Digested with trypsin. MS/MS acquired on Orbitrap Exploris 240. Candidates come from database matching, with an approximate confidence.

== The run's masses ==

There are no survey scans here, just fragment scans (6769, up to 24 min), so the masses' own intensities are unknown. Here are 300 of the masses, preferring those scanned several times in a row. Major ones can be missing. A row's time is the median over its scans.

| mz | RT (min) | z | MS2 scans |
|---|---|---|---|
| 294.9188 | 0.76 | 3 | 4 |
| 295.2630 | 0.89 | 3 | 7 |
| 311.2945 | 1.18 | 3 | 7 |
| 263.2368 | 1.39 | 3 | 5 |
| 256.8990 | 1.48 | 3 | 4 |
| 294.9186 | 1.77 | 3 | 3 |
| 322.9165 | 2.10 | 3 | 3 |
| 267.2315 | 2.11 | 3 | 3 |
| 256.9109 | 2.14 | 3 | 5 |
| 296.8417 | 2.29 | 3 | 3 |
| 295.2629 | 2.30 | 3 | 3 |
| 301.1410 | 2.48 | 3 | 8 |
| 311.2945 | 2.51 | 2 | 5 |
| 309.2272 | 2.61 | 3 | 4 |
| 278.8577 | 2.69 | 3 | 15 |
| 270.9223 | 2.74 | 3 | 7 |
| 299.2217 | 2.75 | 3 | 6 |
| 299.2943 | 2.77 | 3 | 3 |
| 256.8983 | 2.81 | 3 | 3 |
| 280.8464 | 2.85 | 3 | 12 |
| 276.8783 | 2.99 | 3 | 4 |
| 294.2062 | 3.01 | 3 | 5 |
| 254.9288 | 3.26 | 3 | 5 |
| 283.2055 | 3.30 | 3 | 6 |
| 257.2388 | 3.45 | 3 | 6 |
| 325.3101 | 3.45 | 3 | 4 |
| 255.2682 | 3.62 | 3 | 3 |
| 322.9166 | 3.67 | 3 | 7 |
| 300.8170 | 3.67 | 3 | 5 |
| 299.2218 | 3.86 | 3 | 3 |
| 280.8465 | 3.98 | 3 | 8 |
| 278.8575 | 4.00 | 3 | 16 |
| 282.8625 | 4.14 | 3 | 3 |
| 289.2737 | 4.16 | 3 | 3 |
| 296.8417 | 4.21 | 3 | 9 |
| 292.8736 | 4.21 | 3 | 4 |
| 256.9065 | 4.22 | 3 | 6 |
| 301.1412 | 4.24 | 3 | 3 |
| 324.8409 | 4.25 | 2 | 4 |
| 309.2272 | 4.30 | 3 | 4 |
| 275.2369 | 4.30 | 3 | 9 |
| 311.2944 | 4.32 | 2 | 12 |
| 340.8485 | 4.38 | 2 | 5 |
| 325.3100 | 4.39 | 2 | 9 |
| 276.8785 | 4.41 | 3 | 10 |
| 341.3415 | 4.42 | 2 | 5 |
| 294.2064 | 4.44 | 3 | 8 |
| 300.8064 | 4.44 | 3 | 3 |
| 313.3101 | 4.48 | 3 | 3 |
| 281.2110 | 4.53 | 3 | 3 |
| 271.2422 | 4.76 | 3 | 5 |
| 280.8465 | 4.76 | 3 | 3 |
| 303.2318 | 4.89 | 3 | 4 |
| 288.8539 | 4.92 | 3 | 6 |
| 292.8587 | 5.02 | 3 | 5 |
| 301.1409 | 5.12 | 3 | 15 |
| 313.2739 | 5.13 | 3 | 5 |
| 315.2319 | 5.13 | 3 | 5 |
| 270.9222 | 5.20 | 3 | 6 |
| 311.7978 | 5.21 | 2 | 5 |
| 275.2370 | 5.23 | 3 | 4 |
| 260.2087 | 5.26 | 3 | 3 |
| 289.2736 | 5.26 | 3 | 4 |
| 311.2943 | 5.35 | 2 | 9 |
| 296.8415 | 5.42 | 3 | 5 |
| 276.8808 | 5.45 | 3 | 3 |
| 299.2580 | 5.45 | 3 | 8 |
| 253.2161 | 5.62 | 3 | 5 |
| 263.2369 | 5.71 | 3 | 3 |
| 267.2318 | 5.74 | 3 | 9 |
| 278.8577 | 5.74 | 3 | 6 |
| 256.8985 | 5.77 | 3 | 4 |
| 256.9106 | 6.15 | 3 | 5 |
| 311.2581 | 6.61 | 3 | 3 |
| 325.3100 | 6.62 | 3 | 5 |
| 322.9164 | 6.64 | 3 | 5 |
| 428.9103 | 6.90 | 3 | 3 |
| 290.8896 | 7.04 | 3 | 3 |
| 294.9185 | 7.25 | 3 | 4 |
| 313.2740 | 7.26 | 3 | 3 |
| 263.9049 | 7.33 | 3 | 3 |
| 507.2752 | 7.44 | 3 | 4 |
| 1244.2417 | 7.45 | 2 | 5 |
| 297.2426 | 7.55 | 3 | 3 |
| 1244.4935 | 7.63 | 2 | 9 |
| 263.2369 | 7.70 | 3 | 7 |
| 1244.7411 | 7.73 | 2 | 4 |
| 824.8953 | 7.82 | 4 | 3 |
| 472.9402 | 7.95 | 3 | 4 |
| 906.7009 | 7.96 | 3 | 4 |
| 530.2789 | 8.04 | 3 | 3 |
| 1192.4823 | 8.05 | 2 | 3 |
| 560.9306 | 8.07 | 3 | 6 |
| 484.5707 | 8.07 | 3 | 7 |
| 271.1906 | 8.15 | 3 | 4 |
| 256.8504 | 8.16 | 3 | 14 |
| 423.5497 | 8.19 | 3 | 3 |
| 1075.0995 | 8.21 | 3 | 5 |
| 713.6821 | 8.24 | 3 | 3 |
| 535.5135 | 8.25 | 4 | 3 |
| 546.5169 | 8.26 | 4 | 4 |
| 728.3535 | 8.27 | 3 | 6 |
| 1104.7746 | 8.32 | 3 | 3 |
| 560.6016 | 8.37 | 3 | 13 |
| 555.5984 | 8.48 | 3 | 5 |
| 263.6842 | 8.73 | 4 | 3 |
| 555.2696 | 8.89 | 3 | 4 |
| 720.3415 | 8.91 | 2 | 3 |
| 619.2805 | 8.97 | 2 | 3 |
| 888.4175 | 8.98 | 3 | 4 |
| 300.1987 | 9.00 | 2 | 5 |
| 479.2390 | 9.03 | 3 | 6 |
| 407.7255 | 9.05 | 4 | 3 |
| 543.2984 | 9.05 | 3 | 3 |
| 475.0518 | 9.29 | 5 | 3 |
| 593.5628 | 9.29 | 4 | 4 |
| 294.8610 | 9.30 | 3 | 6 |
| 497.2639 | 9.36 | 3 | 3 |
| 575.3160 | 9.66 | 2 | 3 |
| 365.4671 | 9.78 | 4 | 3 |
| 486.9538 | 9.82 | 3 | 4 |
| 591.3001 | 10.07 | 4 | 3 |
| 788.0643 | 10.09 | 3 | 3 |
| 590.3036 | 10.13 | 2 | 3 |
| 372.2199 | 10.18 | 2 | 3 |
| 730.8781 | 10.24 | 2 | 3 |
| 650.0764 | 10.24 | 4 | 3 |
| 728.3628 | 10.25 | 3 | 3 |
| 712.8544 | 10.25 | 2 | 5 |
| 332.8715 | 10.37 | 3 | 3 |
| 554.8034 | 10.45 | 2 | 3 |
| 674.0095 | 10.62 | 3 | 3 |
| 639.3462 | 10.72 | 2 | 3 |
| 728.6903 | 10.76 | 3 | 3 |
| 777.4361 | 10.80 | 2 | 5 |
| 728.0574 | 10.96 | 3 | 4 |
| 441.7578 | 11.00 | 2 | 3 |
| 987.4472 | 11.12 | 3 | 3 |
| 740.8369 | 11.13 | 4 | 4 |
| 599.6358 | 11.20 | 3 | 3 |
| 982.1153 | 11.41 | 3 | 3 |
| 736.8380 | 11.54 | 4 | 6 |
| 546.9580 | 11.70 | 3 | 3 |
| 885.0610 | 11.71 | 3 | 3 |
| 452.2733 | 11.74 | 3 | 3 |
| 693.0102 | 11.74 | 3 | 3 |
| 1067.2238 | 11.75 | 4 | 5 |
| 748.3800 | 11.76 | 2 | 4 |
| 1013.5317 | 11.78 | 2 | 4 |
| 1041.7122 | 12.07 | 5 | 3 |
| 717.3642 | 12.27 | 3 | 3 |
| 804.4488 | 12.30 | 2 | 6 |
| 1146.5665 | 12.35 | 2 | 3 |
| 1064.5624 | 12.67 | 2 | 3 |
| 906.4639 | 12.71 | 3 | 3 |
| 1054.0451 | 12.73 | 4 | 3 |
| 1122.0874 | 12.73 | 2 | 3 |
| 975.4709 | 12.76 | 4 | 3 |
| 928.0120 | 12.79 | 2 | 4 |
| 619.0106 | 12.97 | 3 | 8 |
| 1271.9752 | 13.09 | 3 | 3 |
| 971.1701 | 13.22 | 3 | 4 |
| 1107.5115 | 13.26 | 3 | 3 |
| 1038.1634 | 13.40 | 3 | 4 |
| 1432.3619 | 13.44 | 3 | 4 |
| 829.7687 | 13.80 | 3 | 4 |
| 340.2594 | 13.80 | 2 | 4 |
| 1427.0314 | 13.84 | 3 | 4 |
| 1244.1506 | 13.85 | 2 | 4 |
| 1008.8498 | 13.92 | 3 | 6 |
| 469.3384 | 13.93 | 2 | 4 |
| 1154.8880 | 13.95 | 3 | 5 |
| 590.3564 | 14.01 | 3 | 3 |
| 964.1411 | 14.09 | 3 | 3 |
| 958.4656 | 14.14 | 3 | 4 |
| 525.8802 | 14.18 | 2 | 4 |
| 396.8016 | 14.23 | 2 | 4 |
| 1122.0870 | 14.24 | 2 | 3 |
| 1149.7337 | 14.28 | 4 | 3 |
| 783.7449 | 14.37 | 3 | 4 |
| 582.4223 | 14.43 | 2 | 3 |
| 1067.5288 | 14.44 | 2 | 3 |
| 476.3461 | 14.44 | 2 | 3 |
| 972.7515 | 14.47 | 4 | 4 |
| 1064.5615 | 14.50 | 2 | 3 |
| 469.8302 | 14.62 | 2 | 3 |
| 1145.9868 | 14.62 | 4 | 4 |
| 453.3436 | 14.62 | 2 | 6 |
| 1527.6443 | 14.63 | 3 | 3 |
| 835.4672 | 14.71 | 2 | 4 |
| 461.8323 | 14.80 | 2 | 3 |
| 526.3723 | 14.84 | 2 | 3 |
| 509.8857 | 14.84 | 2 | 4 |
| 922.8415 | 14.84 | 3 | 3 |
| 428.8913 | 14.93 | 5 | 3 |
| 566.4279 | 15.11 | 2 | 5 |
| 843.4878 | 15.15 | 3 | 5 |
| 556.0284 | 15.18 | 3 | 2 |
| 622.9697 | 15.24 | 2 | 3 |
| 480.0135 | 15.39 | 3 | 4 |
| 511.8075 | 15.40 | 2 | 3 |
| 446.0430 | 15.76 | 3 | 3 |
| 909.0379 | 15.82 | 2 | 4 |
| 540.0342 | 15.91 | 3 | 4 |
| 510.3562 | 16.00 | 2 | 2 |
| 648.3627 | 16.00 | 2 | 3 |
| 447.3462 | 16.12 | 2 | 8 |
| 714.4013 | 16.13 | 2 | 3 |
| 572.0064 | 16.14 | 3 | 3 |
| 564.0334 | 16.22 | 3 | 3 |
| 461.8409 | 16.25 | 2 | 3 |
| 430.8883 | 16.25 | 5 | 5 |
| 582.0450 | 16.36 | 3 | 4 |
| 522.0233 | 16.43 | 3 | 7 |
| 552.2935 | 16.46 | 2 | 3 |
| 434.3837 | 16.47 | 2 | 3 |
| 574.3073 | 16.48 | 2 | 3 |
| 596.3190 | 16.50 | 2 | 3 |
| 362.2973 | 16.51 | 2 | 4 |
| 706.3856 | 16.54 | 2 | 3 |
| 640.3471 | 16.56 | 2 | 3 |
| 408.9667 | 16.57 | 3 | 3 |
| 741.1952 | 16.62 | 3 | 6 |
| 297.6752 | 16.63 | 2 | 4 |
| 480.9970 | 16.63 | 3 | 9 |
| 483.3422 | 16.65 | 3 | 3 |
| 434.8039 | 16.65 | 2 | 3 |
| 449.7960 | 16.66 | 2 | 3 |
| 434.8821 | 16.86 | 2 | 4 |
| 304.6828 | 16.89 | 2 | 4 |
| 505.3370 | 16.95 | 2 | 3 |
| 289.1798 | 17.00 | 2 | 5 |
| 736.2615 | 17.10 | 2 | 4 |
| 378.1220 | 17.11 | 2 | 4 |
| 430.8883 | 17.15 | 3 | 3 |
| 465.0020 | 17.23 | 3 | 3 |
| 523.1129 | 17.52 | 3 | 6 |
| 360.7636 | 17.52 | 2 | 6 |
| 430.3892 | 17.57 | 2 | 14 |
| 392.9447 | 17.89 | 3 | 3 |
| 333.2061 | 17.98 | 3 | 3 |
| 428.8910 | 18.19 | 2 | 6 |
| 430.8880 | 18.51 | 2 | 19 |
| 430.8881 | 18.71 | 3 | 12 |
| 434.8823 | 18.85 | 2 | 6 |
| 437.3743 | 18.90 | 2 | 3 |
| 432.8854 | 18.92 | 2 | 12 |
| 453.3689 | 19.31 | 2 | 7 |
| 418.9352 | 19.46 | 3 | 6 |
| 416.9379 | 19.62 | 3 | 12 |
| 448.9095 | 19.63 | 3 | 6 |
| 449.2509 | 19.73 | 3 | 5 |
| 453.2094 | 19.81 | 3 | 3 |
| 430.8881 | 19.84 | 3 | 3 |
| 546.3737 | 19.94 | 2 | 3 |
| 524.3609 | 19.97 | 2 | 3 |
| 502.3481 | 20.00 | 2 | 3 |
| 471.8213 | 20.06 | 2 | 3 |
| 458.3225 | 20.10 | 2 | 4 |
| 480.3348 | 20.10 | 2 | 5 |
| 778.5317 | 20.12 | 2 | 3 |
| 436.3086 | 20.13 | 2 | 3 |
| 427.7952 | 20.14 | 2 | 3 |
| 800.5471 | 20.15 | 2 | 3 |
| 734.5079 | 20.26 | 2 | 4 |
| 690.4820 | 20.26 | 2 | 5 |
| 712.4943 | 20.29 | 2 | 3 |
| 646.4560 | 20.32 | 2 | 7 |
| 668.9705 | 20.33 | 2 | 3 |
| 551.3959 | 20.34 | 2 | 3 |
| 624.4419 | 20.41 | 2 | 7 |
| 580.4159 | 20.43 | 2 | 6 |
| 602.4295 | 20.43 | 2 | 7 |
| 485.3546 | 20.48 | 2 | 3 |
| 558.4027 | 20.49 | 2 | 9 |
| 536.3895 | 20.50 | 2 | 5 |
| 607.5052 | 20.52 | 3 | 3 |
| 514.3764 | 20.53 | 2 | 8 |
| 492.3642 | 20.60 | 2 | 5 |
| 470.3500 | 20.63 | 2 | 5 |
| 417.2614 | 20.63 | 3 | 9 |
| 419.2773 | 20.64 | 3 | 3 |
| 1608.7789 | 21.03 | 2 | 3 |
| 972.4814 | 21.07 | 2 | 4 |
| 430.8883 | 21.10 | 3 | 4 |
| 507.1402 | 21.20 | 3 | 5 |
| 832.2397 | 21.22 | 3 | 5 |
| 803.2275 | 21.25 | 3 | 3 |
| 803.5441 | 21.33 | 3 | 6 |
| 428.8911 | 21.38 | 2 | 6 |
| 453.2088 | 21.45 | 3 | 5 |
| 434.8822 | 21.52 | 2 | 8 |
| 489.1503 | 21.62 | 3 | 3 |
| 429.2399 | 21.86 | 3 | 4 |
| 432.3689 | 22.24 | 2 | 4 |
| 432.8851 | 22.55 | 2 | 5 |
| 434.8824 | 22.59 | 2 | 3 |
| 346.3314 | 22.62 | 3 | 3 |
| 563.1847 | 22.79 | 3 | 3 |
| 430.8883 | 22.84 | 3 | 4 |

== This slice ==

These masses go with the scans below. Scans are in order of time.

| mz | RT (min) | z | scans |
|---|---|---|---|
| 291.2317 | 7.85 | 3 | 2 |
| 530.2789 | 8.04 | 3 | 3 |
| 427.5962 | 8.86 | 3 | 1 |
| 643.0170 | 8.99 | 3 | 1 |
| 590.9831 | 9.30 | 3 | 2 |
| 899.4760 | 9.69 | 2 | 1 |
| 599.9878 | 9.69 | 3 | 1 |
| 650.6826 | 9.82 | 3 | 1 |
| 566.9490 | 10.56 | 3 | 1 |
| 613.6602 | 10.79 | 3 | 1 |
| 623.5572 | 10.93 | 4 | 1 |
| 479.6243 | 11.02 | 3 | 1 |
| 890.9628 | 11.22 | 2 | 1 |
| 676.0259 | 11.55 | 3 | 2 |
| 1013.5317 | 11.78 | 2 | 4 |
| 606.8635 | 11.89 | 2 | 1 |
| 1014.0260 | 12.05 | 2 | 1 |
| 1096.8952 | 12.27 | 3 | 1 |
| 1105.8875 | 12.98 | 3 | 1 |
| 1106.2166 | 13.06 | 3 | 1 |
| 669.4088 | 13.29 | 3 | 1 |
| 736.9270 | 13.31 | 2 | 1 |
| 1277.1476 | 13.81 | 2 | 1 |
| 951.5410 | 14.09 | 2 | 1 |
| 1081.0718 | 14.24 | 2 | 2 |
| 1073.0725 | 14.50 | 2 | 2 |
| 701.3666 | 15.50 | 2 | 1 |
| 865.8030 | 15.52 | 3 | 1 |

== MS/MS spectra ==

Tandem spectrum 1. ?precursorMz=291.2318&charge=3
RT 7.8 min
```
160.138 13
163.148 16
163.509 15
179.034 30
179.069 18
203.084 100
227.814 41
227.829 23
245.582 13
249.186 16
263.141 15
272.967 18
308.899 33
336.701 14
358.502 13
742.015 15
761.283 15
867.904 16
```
Peptide call: none found

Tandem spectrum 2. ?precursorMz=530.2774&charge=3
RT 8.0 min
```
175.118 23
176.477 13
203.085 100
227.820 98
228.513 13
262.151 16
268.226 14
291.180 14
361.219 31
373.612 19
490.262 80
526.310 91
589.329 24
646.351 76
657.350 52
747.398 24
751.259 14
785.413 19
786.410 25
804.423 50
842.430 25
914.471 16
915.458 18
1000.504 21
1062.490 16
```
Peptide call: LRQQMQGTGVEVSR
P(correct): 99%
Runners-up: none
What each peak is: y_1 = 175.12, y_2 = 262.15, y_3 = 361.22, y_4 = 490.26, y_5 = 589.33, y_6 = 646.35, y_7 = 747.40, y_8 = 804.42, b_4 = 526.31, b_5 = 657.35, b_6 = 785.41, b_7 = 842.43, b_9 = 1000.50, y_8-H2O = 786.41, y_9-H2O = 914.47, y_9-NH3 = 915.46

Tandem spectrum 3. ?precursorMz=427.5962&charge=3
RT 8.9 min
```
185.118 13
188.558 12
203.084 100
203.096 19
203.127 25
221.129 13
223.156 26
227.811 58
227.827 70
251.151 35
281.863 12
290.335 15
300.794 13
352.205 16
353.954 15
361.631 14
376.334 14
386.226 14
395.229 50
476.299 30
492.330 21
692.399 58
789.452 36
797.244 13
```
Peptide call: LKHLPPTVTFK
P(correct): 80%
Runners-up: none
What each peak is: y_3 = 395.23, y_6 = 692.40, y_7 = 789.45, b_4 = 492.33, y_7-H2O 2+ = 386.23, int. KHLP = 476.30

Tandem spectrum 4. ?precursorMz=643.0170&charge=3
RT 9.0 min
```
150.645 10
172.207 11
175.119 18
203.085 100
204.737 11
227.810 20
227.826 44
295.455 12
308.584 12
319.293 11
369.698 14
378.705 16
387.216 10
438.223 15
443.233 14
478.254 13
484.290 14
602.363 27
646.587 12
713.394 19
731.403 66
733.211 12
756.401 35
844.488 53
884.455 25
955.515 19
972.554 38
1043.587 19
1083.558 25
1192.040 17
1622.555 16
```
Peptide call: RLVDGTNQAQIELDKAR
P(correct): 99%
Runners-up: none
What each peak is: y_1 = 175.12, y_5 = 602.36, y_6 = 731.40, y_7 = 844.49, y_8 = 972.55, y_9 = 1043.59, b_4 = 484.29, b_7 = 756.40, b_7 2+ = 378.71, b_8 = 884.46, b_9 2+ = 478.25, b_10 = 1083.56, y_6-H2O = 713.39, y_8-NH3 = 955.52, b_7-H2O 2+ = 369.70

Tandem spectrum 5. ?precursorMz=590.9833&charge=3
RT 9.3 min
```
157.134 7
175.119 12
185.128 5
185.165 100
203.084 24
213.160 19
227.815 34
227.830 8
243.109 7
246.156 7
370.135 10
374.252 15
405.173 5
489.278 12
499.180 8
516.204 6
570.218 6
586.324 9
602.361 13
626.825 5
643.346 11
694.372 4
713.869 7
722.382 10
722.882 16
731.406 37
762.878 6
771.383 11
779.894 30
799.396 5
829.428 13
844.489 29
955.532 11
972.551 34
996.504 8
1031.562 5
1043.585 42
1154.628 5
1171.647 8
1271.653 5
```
Compared with scan 4, the neutral mass is about 156.10 Da lighter. Shared peaks include scan 4's y_1, y_5, y_6, y_7, y_8 and y_9.
Peptide call: LVDGTNQAQIELDKAR
P(correct): 99%
Runners-up: none
What each peak is: y_1 = 175.12, y_2 = 246.16, y_3 = 374.25, y_4 = 489.28, y_5 = 602.36, y_6 = 731.41, y_7 = 844.49, y_8 = 972.55, y_9 = 1043.59, y_10 = 1171.65, y_10 2+ = 586.32, y_11 2+ = 643.35, y_13 2+ = 722.38, y_14 2+ = 779.89, y_15 2+ = 829.43, b_2 = 213.16, b_8 = 799.40, y_10-NH3 = 1154.63, y_13-NH3 2+ = 713.87, y_14-NH3 2+ = 771.38, a_2 = 185.17, int. NQ = 243.11, y_13 2+ M+1 = 722.88

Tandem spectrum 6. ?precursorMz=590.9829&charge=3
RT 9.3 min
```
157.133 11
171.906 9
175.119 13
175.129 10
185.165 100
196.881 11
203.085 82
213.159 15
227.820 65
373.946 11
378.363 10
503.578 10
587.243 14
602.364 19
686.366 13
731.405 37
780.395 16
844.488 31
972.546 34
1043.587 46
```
The same precursor as scan 5 and at about the same time. The peaks in common include scan 5's b_2, y_1, y_5, y_6, y_7, y_8 and y_9.
Peptide call: LVDGTNQAQIELDKAR
P(correct): 90%
Runners-up: none
What each peak is: y_1 = 175.12, y_5 = 602.36, y_6 = 731.41, y_7 = 844.49, y_8 = 972.55, y_9 = 1043.59, b_2 = 213.16, a_2 = 185.17

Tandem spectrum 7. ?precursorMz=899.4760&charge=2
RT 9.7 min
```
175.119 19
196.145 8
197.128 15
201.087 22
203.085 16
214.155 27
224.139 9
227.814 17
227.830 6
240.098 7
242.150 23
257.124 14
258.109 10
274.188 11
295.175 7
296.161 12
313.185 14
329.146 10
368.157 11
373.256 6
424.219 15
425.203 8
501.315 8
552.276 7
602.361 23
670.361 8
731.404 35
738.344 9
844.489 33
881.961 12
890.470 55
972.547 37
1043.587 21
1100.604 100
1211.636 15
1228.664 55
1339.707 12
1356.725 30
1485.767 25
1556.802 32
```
Peptide call: QLAEQQGAQIETQVVR
P(correct): 99%
Runners-up: none
What each peak is: y_1 = 175.12, y_2 = 274.19, y_3 = 373.26, y_4 = 501.32, y_5 = 602.36, y_6 = 731.40, y_7 = 844.49, y_8 = 972.55, y_9 = 1043.59, y_10 = 1100.60, y_11 = 1228.66, y_12 = 1356.73, y_13 = 1485.77, y_14 = 1556.80, b_2 = 242.15, b_3 = 313.19, y_11-NH3 = 1211.64, y_12-NH3 = 1339.71, b_2-H2O = 224.14, b_3-H2O = 295.18, b_3-NH3 = 296.16, b_4-H2O = 424.22, b_4-NH3 = 425.20, b_5-H2O = 552.28, b_7-NH3 = 738.34, a_2 = 214.16, parent-H2O 2+ = 890.47, int. AE = 201.09, int. EQ-H2O = 240.10, int. QQ = 257.12, int. EQ = 258.11, int. AEQ = 329.15

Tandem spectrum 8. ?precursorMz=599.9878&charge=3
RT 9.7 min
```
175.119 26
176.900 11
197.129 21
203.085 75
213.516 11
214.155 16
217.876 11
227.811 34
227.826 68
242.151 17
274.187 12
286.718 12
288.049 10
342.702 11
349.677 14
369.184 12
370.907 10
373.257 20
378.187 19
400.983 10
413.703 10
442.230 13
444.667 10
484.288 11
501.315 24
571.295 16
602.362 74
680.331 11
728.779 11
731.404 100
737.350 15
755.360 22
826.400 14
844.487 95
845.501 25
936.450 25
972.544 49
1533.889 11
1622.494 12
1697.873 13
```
Same neutral mass as scan 7, at another charge and at about the same time. The peaks in common include that scan's y_1, y_2, y_3, y_4, y_5, y_6, y_7 and y_8.
Peptide call: QLAEQQGAQIETQVVR
P(correct): 99%
Runners-up: none
What each peak is: y_1 = 175.12, y_2 = 274.19, y_3 = 373.26, y_4 = 501.32, y_5 = 602.36, y_6 = 731.40, y_7 = 844.49, y_8 = 972.54, b_2 = 242.15, b_4 = 442.23, b_8 = 826.40, y_4-NH3 = 484.29, b_6-H2O = 680.33, b_9-H2O = 936.45, a_2 = 214.16

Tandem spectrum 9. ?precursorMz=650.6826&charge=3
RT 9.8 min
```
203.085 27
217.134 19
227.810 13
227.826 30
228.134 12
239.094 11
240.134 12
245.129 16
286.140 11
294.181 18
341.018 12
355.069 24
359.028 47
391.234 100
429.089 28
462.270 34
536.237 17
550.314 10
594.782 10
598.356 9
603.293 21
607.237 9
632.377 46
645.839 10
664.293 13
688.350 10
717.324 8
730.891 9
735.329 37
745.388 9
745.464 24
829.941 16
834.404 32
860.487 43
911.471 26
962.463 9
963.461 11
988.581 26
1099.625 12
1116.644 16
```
Peptide call: KYEDQAVQKDIGIAPFK
P(correct): 99%
Runners-up: none
What each peak is: y_2 = 294.18, y_3 = 391.23, y_4 = 462.27, y_6 = 632.38, y_7 = 745.46, y_8 = 860.49, y_9 = 988.58, y_10 = 1116.64, y_15 2+ = 829.94, y_16 2+ = 911.47, b_4 = 536.24, b_5 = 664.29, b_6 = 735.33, b_7 = 834.40, b_8 = 962.46, b_10 2+ = 603.29, b_12 2+ = 688.35, y_10-NH3 = 1099.63, y_10-NH3 2+ = 550.31, b_6-H2O = 717.32, b_10-NH3 2+ = 594.78, int. PF-CO = 217.13, int. VQ = 228.13, int. PF = 245.13, int. DIG = 286.14, b_8 M+1 = 963.46

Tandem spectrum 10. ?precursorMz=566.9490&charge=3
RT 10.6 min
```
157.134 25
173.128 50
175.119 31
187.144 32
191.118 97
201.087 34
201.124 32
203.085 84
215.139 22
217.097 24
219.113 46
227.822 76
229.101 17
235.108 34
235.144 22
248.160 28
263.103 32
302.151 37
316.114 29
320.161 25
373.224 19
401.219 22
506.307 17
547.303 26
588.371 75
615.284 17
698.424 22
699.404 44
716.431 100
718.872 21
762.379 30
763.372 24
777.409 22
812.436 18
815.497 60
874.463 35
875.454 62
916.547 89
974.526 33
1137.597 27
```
Peptide call: FDAEVYVLSKEEGGR
P(correct): 90%
Runners-up: none
What each peak is: y_1 = 175.12, y_7 = 762.38, y_8 = 875.45, y_9 = 974.53, y_10 = 1137.60, y_13 2+ = 718.87, b_2 = 263.10, a_2 = 235.11
Apparently also in the isolation window: AFTVQGVALTK, 2+, precursor 567.83. Ions: b_2 = 219.11, y_2 = 248.16, b_3 = 320.16, y_6 = 588.37, y_7 = 716.43, y_8 = 815.50, y_9 = 916.55

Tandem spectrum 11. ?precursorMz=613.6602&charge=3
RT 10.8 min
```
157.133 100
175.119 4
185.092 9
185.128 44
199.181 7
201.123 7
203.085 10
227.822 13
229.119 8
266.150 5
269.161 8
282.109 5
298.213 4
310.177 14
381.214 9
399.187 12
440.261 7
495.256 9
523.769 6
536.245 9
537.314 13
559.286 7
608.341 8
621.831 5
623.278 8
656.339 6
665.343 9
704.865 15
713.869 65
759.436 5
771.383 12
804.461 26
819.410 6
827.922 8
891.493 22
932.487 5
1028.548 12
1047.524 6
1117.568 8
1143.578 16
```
Peptide call: ALLDPSVDHSPVLNAYK
P(correct): 99%
Runners-up: none
What each peak is: y_2 = 310.18, y_3 = 381.21, y_4 = 495.26, y_5 = 608.34, y_7 = 804.46, y_8 = 891.49, y_9 = 1028.55, y_10 = 1143.58, y_11 2+ = 621.83, y_12 2+ = 665.34, y_13 2+ = 713.87, y_14 2+ = 771.38, y_15 2+ = 827.92, b_2 = 185.13, b_3 = 298.21, y_12-H2O 2+ = 656.34, y_13-H2O 2+ = 704.87, y_15-NH3 2+ = 819.41, a_2 = 157.13, int. PS = 185.09, int. LD-CO = 201.12, int. LD = 229.12, int. DPSV = 399.19, int. PSVDH = 536.25, int. PSVDHS = 623.28

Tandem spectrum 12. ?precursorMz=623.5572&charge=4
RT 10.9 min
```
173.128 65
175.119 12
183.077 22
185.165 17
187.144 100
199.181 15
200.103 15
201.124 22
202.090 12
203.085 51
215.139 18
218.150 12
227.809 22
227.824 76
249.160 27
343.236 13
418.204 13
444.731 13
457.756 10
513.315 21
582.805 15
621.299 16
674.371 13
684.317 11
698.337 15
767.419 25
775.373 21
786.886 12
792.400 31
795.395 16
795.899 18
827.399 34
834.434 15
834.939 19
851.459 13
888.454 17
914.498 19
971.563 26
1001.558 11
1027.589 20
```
Peptide call: SITPHTDFEAEVYILNKDEGGR
P(correct): 90%
Runners-up: none
What each peak is: y_1 = 175.12, y_4 = 418.20, y_7 = 775.37, y_8 = 888.45, y_8 2+ = 444.73, y_10 2+ = 582.81, y_18 3+ = 698.34, b_2 = 201.12, a_2 = 173.13

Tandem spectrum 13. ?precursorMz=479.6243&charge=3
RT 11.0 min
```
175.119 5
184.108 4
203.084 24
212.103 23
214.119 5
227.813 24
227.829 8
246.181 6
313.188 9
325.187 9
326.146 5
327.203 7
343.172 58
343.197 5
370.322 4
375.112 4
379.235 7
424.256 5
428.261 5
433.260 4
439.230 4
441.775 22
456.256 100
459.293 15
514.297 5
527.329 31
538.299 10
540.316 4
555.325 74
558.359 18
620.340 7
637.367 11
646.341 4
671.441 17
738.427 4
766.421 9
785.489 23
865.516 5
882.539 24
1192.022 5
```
Peptide call: RADLVPNLVNVVK
P(correct): 99%
Runners-up: none
What each peak is: y_2 = 246.18, y_4 = 459.29, y_5 = 558.36, y_6 = 671.44, y_7 = 785.49, y_8 = 882.54, y_8 2+ = 441.78, b_3 = 343.17, b_4 = 456.26, b_5 = 555.33, b_7 = 766.42, y_8-NH3 = 865.52, y_8-NH3 2+ = 433.26, b_3-NH3 = 326.15, b_4-NH3 = 439.23, b_5-NH3 = 538.30, b_12-NH3 2+ = 637.37, a_4 = 428.26, a_5 = 527.33, a_7 = 738.43, int. PN-CO = 184.11, int. PN = 212.10, int. VN = 214.12, int. VNV = 313.19, int. PNL = 325.19, int. NLV = 327.20, int. LVPN = 424.26

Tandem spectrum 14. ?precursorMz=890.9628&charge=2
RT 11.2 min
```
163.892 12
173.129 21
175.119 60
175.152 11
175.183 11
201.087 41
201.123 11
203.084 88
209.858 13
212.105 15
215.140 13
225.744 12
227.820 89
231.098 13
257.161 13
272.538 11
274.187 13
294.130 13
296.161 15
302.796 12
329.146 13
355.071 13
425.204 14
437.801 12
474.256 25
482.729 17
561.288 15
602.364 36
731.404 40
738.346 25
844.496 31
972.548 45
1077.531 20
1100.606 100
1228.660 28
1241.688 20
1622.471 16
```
Relative to scan 7, this peptide measures about 17.03 Da lighter. The peaks in common include scan 7's y_1, y_2, y_5, y_6, y_7, y_8, y_10 and y_11. Moved by the same mass: scan 7's b_3 to 296.16.
Peptide call: [Gln->pyro-Glu]-QLAEQQGAQIETQVVR
P(correct): 99%
Runners-up: none
What each peak is: y_1 = 175.12, y_2 = 274.19, y_5 = 602.36, y_6 = 731.40, y_7 = 844.50, y_8 = 972.55, y_10 = 1100.61, y_11 = 1228.66, b_3 = 296.16, b_4 = 425.20, b_7 = 738.35, y_2-NH3 = 257.16, int. AE = 201.09, int. ET = 231.10, int. AEQ = 329.15

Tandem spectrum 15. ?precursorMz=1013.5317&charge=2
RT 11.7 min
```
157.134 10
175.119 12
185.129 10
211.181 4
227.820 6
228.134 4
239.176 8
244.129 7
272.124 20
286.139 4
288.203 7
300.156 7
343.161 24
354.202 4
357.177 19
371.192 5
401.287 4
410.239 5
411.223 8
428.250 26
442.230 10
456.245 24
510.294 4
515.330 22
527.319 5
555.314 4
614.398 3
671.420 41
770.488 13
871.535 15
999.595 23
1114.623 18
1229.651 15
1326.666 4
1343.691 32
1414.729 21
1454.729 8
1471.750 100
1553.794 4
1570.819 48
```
Peptide call: ALDGVVGANDDQTVGVNILR
P(correct): 99%
Runners-up: none
What each peak is: y_1 = 175.12, y_2 = 288.20, y_3 = 401.29, y_4 = 515.33, y_5 = 614.40, y_6 = 671.42, y_7 = 770.49, y_8 = 871.54, y_9 = 999.60, y_10 = 1114.62, y_11 = 1229.65, y_12 = 1343.69, y_13 = 1414.73, y_14 = 1471.75, y_15 = 1570.82, b_2 = 185.13, b_3 = 300.16, b_4 = 357.18, b_5 = 456.25, b_6 = 555.31, y_12-NH3 = 1326.67, y_14-NH3 = 1454.73, y_15-NH3 = 1553.79, a_2 = 157.13, a_5 = 428.25, a_6 = 527.32, int. NI = 228.13, int. DGV = 272.12, int. LDG = 286.14, int. DGVV = 371.19

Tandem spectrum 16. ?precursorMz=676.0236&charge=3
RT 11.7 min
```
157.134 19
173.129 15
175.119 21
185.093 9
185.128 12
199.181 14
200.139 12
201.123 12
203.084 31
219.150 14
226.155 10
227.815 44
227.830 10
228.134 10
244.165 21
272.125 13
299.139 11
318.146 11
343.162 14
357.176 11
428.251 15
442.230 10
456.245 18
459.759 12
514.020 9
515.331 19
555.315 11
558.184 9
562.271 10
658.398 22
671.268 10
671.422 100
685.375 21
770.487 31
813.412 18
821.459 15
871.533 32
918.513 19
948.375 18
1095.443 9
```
Same neutral mass as scan 15, at another charge and at about the same time. Recurring here: that scan's b_4, b_5, b_6, y_1, y_4, y_6, y_7 and y_8.
Peptide call: ALDGVVGANDDQTVGVNILR
P(correct): 90%
Runners-up: none
What each peak is: y_1 = 175.12, y_4 = 515.33, y_6 = 671.42, y_7 = 770.49, y_8 = 871.53, b_2 = 185.13, b_4 = 357.18, b_5 = 456.25, b_6 = 555.32, a_2 = 157.13, a_5 = 428.25, int. VGA = 228.13, int. DGV = 272.13

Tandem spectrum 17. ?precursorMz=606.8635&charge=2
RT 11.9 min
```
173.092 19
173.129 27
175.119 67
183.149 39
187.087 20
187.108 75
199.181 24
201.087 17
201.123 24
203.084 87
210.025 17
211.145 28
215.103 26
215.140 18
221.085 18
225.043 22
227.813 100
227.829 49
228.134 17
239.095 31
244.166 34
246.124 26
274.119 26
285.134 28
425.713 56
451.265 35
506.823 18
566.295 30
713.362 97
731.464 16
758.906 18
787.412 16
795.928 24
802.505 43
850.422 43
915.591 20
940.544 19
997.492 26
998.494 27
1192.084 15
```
Peptide call: EAPLALTVLASK
P(correct): 90%
Runners-up: none
What each peak is: y_7 = 731.46, y_8 = 802.51, y_9 = 915.59, y_10 2+ = 506.82, b_2 = 201.09, a_2 = 173.09

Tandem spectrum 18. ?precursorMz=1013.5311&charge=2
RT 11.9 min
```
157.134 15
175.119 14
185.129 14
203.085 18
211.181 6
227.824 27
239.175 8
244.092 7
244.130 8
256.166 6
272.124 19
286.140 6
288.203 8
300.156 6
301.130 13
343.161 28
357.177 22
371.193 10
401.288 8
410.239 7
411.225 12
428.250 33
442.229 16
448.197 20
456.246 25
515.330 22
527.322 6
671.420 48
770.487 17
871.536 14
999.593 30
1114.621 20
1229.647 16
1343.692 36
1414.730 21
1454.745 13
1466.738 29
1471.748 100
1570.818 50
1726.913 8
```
Same precursor as scan 15 and at about the same time. The peaks in common include scan 15's y_8, y_9, y_10, y_11, y_12, y_13, y_14 and y_15.
Peptide call: ALDGVVGANDDQTVGVNILR
P(correct): 99%
Runners-up: none
What each peak is: y_1 = 175.12, y_2 = 288.20, y_3 = 401.29, y_4 = 515.33, y_6 = 671.42, y_7 = 770.49, y_8 = 871.54, y_9 = 999.59, y_10 = 1114.62, y_11 = 1229.65, y_12 = 1343.69, y_13 = 1414.73, y_14 = 1471.75, y_15 = 1570.82, y_17 = 1726.91, b_2 = 185.13, b_3 = 300.16, b_4 = 357.18, b_5 = 456.25, a_2 = 157.13, a_5 = 428.25, int. DQ = 244.09, int. GVV = 256.17, int. DGV = 272.12, int. LDG = 286.14, int. DGVV = 371.19

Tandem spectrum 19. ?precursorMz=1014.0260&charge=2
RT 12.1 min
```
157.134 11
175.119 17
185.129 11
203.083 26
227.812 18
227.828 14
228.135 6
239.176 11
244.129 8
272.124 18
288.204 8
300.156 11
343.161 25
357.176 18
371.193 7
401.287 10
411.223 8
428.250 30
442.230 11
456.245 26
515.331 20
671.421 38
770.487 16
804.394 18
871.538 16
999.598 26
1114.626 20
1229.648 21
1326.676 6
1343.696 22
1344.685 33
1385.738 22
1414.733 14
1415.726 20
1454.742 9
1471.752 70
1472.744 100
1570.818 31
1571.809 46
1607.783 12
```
Peptide call: ALDGVVGANDDQTVGVNILR isolated at M+1
P(correct): 55%
Runners-up: ALDGVVGAN[Deamidated]DDQTVGVNILR (prob. 20%)
A deamidated peptide is hard to tell from a heavier isotope of the unmodified one.
What each peak is (first sequence): y_1 = 175.12, y_2 = 288.20, y_3 = 401.29, y_4 = 515.33, y_6 = 671.42, y_7 = 770.49, y_8 = 871.54, y_9 = 999.60, y_10 = 1114.63, y_11 = 1229.65, y_12 = 1343.70, y_13 = 1414.73, y_14 = 1471.75, y_15 = 1570.82, b_2 = 185.13, b_3 = 300.16, b_4 = 357.18, b_5 = 456.25, y_12-NH3 = 1326.68, b_17-H2O = 1607.78, a_2 = 157.13, a_5 = 428.25, int. NI = 228.14, int. DGV = 272.12, int. DGVV = 371.19, y_13 M+1 = 1415.73, y_14 M+1 = 1472.74, y_15 M+1 = 1571.81

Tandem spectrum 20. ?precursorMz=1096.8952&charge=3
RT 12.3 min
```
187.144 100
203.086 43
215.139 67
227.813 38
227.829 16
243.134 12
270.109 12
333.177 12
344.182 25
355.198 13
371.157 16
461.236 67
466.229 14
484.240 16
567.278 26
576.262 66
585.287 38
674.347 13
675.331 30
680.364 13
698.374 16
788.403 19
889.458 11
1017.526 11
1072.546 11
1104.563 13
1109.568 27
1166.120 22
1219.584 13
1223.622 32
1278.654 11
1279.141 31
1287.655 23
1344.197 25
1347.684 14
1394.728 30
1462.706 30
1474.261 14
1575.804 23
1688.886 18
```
Peptide call: TLESATIQDLGQASSVIIDKDNTTIVNGAGEK
P(correct): 60%
Runners-up: none
What each peak is: y_3 = 333.18, y_5 = 461.24, y_7 = 674.35, b_2 = 215.14, b_3 = 344.18, b_10 = 1072.55, y_25-NH3 2+ = 1278.65, b_5-H2O = 484.24, b_6-H2O = 585.29, b_7-H2O = 698.37, a_2 = 187.14

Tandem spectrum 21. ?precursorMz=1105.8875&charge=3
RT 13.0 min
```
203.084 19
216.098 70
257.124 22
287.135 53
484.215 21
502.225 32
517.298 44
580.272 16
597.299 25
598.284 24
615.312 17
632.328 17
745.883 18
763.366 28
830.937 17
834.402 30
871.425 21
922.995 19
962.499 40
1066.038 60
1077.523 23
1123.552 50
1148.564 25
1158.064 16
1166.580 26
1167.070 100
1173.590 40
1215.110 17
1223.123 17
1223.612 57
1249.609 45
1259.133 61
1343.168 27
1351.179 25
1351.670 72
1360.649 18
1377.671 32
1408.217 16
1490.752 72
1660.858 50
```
Peptide call: SQANTLGQAISNGNDALGILQTADKAMDEQLK
P(correct): 70%
Runners-up: SQANTLGQAISNGNDAIGILQTADKAMDEQLK (prob. 30%)
Leucine and isoleucine cannot be told apart here.
What each peak is (first sequence): y_4 = 517.30, y_5 = 632.33, y_6 = 763.37, y_7 = 834.40, y_8 = 962.50, y_9 = 1077.52, y_10 = 1148.56, y_11 = 1249.61, y_12 = 1377.67, y_13 = 1490.75, y_13 2+ = 745.88, y_15 = 1660.86, y_15 2+ = 830.94, y_17 2+ = 923.00, y_20 2+ = 1066.04, y_22 2+ = 1166.58, y_23 2+ = 1223.12, y_26 2+ = 1351.18, b_2 = 216.10, b_3 = 287.14, b_5 = 502.23, b_6 = 615.31, b_9 = 871.43, y_12-NH3 = 1360.65, y_22-NH3 2+ = 1158.06, b_5-H2O = 484.22, b_6-H2O = 597.30, b_6-NH3 = 598.28, int. AM = 203.08, int. GQA = 257.12, y_26 2+ M+1 = 1351.67

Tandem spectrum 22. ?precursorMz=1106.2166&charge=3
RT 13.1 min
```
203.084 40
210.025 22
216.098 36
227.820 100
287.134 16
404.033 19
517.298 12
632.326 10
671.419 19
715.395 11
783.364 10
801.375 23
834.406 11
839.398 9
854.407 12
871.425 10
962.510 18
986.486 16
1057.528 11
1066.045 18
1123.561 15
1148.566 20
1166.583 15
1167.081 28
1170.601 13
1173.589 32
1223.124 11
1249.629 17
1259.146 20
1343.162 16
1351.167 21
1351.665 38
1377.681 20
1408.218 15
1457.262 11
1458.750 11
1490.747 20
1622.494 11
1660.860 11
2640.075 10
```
Peptide call: SQANTLGQAISN[Deamidated]GNDALGILQTADKAMDEQLK
P(correct): 45%
Runners-up: SQANTLGQAISN[Deamidated]GNDAIGILQTADKAMDEQLK (prob. 45%)
Leucine and isoleucine cannot be told apart here.
What each peak is (first sequence): y_4 = 517.30, y_5 = 632.33, y_7 = 834.41, y_8 = 962.51, y_10 = 1148.57, y_11 = 1249.63, y_12 = 1377.68, y_13 = 1490.75, y_15 = 1660.86, y_20 2+ = 1066.05, y_21 2+ = 1123.56, y_22 2+ = 1167.08, y_24 2+ = 1259.15, y_26 2+ = 1351.67, y_27 2+ = 1408.22, y_28 2+ = 1458.75, b_2 = 216.10, b_3 = 287.13, b_9 = 871.43, b_27 2+ = 1343.16, y_20-NH3 2+ = 1057.53, b_8-NH3 = 783.36, b_9-NH3 = 854.41, int. AM = 203.08

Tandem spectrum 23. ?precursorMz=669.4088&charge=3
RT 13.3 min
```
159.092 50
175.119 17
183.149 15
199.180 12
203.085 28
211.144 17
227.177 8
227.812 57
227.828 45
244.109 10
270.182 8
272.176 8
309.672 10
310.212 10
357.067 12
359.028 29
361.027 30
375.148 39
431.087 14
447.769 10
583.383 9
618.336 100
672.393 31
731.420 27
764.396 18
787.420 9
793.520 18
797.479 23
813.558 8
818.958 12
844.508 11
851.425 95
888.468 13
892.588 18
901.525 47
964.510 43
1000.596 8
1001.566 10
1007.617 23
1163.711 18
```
Peptide call: LKDLIPIVILTDPIVESK
P(correct): 90%
Runners-up: none
What each peak is: y_6 = 672.39, y_7 = 787.42, y_8 = 888.47, b_5 = 583.38, b_7 = 793.52, b_8 = 892.59

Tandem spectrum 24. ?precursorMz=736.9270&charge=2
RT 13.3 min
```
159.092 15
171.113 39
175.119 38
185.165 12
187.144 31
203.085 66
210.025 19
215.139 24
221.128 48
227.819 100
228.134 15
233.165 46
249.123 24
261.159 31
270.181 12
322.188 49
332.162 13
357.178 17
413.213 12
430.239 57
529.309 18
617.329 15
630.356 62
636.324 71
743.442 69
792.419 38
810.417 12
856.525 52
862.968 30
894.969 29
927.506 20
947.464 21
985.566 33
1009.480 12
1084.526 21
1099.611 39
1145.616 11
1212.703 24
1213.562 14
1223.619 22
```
Peptide call: FLLNELLTVPASR
P(correct): 99%
Runners-up: none
What each peak is: y_1 = 175.12, y_4 = 430.24, y_5 = 529.31, y_6 = 630.36, y_7 = 743.44, y_8 = 856.53, y_9 = 985.57, y_10 = 1099.61, y_11 = 1212.70, b_2 = 261.16, b_5 = 617.33, y_4-NH3 = 413.21, a_2 = 233.17, int. LT-CO = 187.14, int. LT = 215.14, int. LN = 228.13, int. LNE = 357.18

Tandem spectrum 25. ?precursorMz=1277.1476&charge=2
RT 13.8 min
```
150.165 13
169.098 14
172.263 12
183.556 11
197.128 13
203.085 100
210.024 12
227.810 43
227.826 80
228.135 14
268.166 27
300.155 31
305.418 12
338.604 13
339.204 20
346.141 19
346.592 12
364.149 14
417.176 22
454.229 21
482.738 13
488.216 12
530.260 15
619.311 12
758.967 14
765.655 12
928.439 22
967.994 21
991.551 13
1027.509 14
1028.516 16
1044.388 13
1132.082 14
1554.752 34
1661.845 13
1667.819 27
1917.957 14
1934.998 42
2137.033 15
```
Peptide call: ALDFTAPAVLGNNEIVEDFNLYK
P(correct): 90%
Runners-up: none
What each peak is: y_7 = 928.44, y_8 = 1027.51, y_13 = 1554.75, y_14 = 1667.82, y_17 = 1935.00, y_17 2+ = 967.99, b_3 = 300.16, b_6 = 619.31, y_17-NH3 = 1917.96, b_5-H2O = 530.26, int. PAV = 268.17, int. APAV = 339.20, int. DFT-H2O = 346.14, int. DFT = 364.15, y_8 M+1 = 1028.52

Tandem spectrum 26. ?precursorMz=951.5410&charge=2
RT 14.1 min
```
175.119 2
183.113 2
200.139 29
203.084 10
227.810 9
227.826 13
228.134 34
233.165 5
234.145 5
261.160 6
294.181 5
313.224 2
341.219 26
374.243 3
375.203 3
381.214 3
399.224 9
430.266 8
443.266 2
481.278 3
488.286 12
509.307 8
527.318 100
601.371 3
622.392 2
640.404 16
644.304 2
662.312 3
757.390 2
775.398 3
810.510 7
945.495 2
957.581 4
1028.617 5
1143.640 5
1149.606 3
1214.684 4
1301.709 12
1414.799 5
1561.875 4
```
Peptide call: NIIFLSADAFGILPPVSK
P(correct): 99%
Runners-up: none
What each peak is: y_2 = 234.15, y_4 = 430.27, y_5 = 527.32, y_6 = 640.40, y_8 = 810.51, y_9 = 957.58, y_10 = 1028.62, y_11 = 1143.64, y_12 = 1214.68, y_13 = 1301.71, y_14 = 1414.80, y_15 = 1561.88, b_2 = 228.13, b_3 = 341.22, b_4 = 488.29, b_5 = 601.37, b_9 = 945.50, b_11 = 1149.61, y_5-H2O = 509.31, y_6-H2O = 622.39, a_2 = 200.14, a_3 = 313.22, int. IF-CO = 233.17, int. IF = 261.16, int. PPV = 294.18, int. IIF = 374.24, int. PPVS = 381.21

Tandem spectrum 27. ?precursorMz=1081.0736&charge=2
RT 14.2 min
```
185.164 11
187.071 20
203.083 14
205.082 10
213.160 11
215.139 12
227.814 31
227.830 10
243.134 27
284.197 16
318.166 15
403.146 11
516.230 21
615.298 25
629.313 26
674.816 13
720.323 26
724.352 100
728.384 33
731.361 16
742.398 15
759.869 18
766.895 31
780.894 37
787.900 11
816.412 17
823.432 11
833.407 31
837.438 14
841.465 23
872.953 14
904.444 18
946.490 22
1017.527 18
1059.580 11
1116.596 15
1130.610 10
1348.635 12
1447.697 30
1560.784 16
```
Peptide call: VSGEELLIM[Oxidation]KESDILAVLEG
P(correct): 99%
Runners-up: none
What each peak is: y_2 = 205.08, y_3 = 318.17, b_6 = 615.30, b_7 = 728.38, b_8 = 841.47, b_10 = 1116.60, b_13 = 1447.70, b_13 2+ = 724.35, b_14 = 1560.78, b_14 2+ = 780.89, b_15 2+ = 837.44, b_16 2+ = 872.95, y_2-H2O = 187.07, int. VL-CO = 185.16, int. VL = 213.16, int. EL-CO = 215.14, int. EL = 243.13, int. LAV = 284.20, int. SGEE = 403.15

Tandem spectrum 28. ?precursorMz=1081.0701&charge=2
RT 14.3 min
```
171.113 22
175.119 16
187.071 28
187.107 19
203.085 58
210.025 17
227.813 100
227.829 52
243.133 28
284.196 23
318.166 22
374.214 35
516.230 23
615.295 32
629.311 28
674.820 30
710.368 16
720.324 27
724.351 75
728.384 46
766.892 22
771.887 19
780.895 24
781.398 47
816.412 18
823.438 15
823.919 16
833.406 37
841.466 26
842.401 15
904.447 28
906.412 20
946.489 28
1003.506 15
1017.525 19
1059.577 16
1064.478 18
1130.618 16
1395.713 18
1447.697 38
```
Same precursor as scan 27 and at about the same time. Shared peaks include that scan's b_6, b_7, b_8, b_13, b_13 2+, b_14 2+ and y_3.
Peptide call: VSGEELLIM[Oxidation]KESDILAVLEG
P(correct): 90%
Runners-up: none
What each peak is: y_3 = 318.17, b_2 = 187.11, b_6 = 615.30, b_7 = 728.38, b_8 = 841.47, b_13 = 1447.70, b_13 2+ = 724.35, b_14 2+ = 780.90, y_2-H2O = 187.07, b_7-H2O = 710.37, b_14-H2O 2+ = 771.89, int. LAV = 284.20

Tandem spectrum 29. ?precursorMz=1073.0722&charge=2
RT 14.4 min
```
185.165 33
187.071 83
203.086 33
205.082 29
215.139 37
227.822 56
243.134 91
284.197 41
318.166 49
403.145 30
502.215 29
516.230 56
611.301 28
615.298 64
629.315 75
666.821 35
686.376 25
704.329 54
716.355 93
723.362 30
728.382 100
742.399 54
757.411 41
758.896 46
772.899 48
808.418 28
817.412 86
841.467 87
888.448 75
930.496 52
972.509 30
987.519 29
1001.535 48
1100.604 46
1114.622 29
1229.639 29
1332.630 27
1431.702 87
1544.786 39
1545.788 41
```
Relative to scan 28, the neutral mass is about 16.00 Da lighter. Recurring here: that scan's b_6, b_7, b_8 and y_3. Moved by the same mass, divided by the ion's charge: that scan's b_13 to 1431.70, b_13 2+ to 716.36, b_14 2+ to 772.90.
Peptide call: VSGEELLIMKESDILAVLEG
P(correct): 99%
Runners-up: none
What each peak is: y_2 = 205.08, y_3 = 318.17, b_5 = 502.22, b_6 = 615.30, b_7 = 728.38, b_8 = 841.47, b_9 = 972.51, b_10 = 1100.60, b_11 = 1229.64, b_13 = 1431.70, b_13 2+ = 716.36, b_14 = 1544.79, b_14 2+ = 772.90, y_2-H2O = 187.07, y_14-NH3 2+ = 757.41, int. EL-CO = 215.14, int. EL = 243.13, int. LAV = 284.20, int. SGEE = 403.15, b_14 M+1 = 1545.79

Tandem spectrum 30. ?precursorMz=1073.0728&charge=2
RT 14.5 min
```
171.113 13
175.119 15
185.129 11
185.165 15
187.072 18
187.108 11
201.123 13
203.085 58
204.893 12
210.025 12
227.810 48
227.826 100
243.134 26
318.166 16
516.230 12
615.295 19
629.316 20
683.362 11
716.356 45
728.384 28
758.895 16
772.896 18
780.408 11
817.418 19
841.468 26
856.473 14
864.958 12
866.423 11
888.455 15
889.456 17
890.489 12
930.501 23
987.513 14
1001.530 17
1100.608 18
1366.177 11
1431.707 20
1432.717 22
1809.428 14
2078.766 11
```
Same precursor as scan 29 and at about the same time. Recurring here: scan 29's b_6, b_7, b_8, b_10, b_13, b_13 2+, b_14 2+ and y_3.
Peptide call: VSGEELLIMKESDILAVLEG
P(correct): 90%
Runners-up: none
What each peak is: y_3 = 318.17, b_2 = 187.11, b_6 = 615.30, b_7 = 728.38, b_8 = 841.47, b_10 = 1100.61, b_13 = 1431.71, b_13 2+ = 716.36, b_14 2+ = 772.90, b_16 2+ = 864.96, y_2-H2O = 187.07, b_13 M+1 = 1432.72

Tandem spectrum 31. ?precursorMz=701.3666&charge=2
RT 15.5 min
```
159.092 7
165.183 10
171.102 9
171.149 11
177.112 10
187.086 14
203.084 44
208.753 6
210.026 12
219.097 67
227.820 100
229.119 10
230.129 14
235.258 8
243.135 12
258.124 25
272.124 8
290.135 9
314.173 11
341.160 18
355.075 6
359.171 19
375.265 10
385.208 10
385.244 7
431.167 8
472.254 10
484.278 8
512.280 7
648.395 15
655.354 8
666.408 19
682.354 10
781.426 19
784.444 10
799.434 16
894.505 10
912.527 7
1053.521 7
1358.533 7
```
Peptide call: AWTLVEVIEAAAE
P(correct): 99%
Runners-up: none
What each peak is: y_2 = 219.10, y_3 = 290.14, b_2 = 258.12, b_3 = 359.17, b_4 = 472.25, b_7 = 799.43, b_8 = 912.53, y_3-H2O = 272.12, b_3-H2O = 341.16, b_6-H2O = 682.35, b_7-H2O = 781.43, b_8-H2O = 894.51, a_2 = 230.13, int. IEA = 314.17, int. IEAA = 385.21, Imm-W = 159.09

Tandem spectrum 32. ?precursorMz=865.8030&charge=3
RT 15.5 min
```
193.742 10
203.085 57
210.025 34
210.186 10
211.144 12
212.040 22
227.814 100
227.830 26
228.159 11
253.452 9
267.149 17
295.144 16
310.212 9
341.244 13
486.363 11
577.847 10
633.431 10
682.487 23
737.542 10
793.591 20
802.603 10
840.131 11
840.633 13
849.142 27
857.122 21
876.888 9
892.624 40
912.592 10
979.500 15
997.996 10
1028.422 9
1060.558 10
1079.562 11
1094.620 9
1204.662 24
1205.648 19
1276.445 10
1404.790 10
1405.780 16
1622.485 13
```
Peptide call: no peptide assigned

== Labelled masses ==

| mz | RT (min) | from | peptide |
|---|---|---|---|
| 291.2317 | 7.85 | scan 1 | not assigned |
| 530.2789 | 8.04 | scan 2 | LRQQMQGTGVEVSR |
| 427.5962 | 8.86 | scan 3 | LKHLPPTVTFK (uncertain) |
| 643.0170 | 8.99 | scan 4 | RLVDGTNQAQIELDKAR |
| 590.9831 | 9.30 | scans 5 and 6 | LVDGTNQAQIELDKAR |
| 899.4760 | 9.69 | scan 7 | QLAEQQGAQIETQVVR |
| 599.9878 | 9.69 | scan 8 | QLAEQQGAQIETQVVR |
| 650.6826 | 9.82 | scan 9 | KYEDQAVQKDIGIAPFK |
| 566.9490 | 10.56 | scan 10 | FDAEVYVLSKEEGGR |
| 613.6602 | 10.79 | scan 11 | ALLDPSVDHSPVLNAYK |
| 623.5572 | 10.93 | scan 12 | SITPHTDFEAEVYILNKDEGGR |
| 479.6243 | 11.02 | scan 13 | RADLVPNLVNVVK |
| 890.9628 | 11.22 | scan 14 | [Gln->pyro-Glu]-QLAEQQGAQIETQVVR |
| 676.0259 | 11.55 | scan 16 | ALDGVVGANDDQTVGVNILR |
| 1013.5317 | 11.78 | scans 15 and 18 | ALDGVVGANDDQTVGVNILR |
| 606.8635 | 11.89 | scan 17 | EAPLALTVLASK |
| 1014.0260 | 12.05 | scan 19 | ALDGVVGANDDQTVGVNILR isolated at M+1 (uncertain) |
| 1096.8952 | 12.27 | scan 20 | TLESATIQDLGQASSVIIDKDNTTIVNGAGEK (uncertain) |
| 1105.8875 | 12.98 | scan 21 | SQANTLGQAISNGNDALGILQTADKAMDEQLK (I or L uncertain) |
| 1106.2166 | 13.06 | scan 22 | SQANTLGQAISN[Deamidated]GNDALGILQTADKAMDEQLK (I or L uncertain) |
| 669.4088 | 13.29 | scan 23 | LKDLIPIVILTDPIVESK |
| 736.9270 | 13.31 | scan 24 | FLLNELLTVPASR |
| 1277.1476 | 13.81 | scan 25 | ALDFTAPAVLGNNEIVEDFNLYK |
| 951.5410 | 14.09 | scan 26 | NIIFLSADAFGILPPVSK |
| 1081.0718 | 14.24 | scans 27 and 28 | VSGEELLIM[Oxidation]KESDILAVLEG |
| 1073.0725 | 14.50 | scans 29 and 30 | VSGEELLIMKESDILAVLEG |
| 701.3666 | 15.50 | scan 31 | AWTLVEVIEAAAE |
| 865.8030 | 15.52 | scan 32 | not assigned |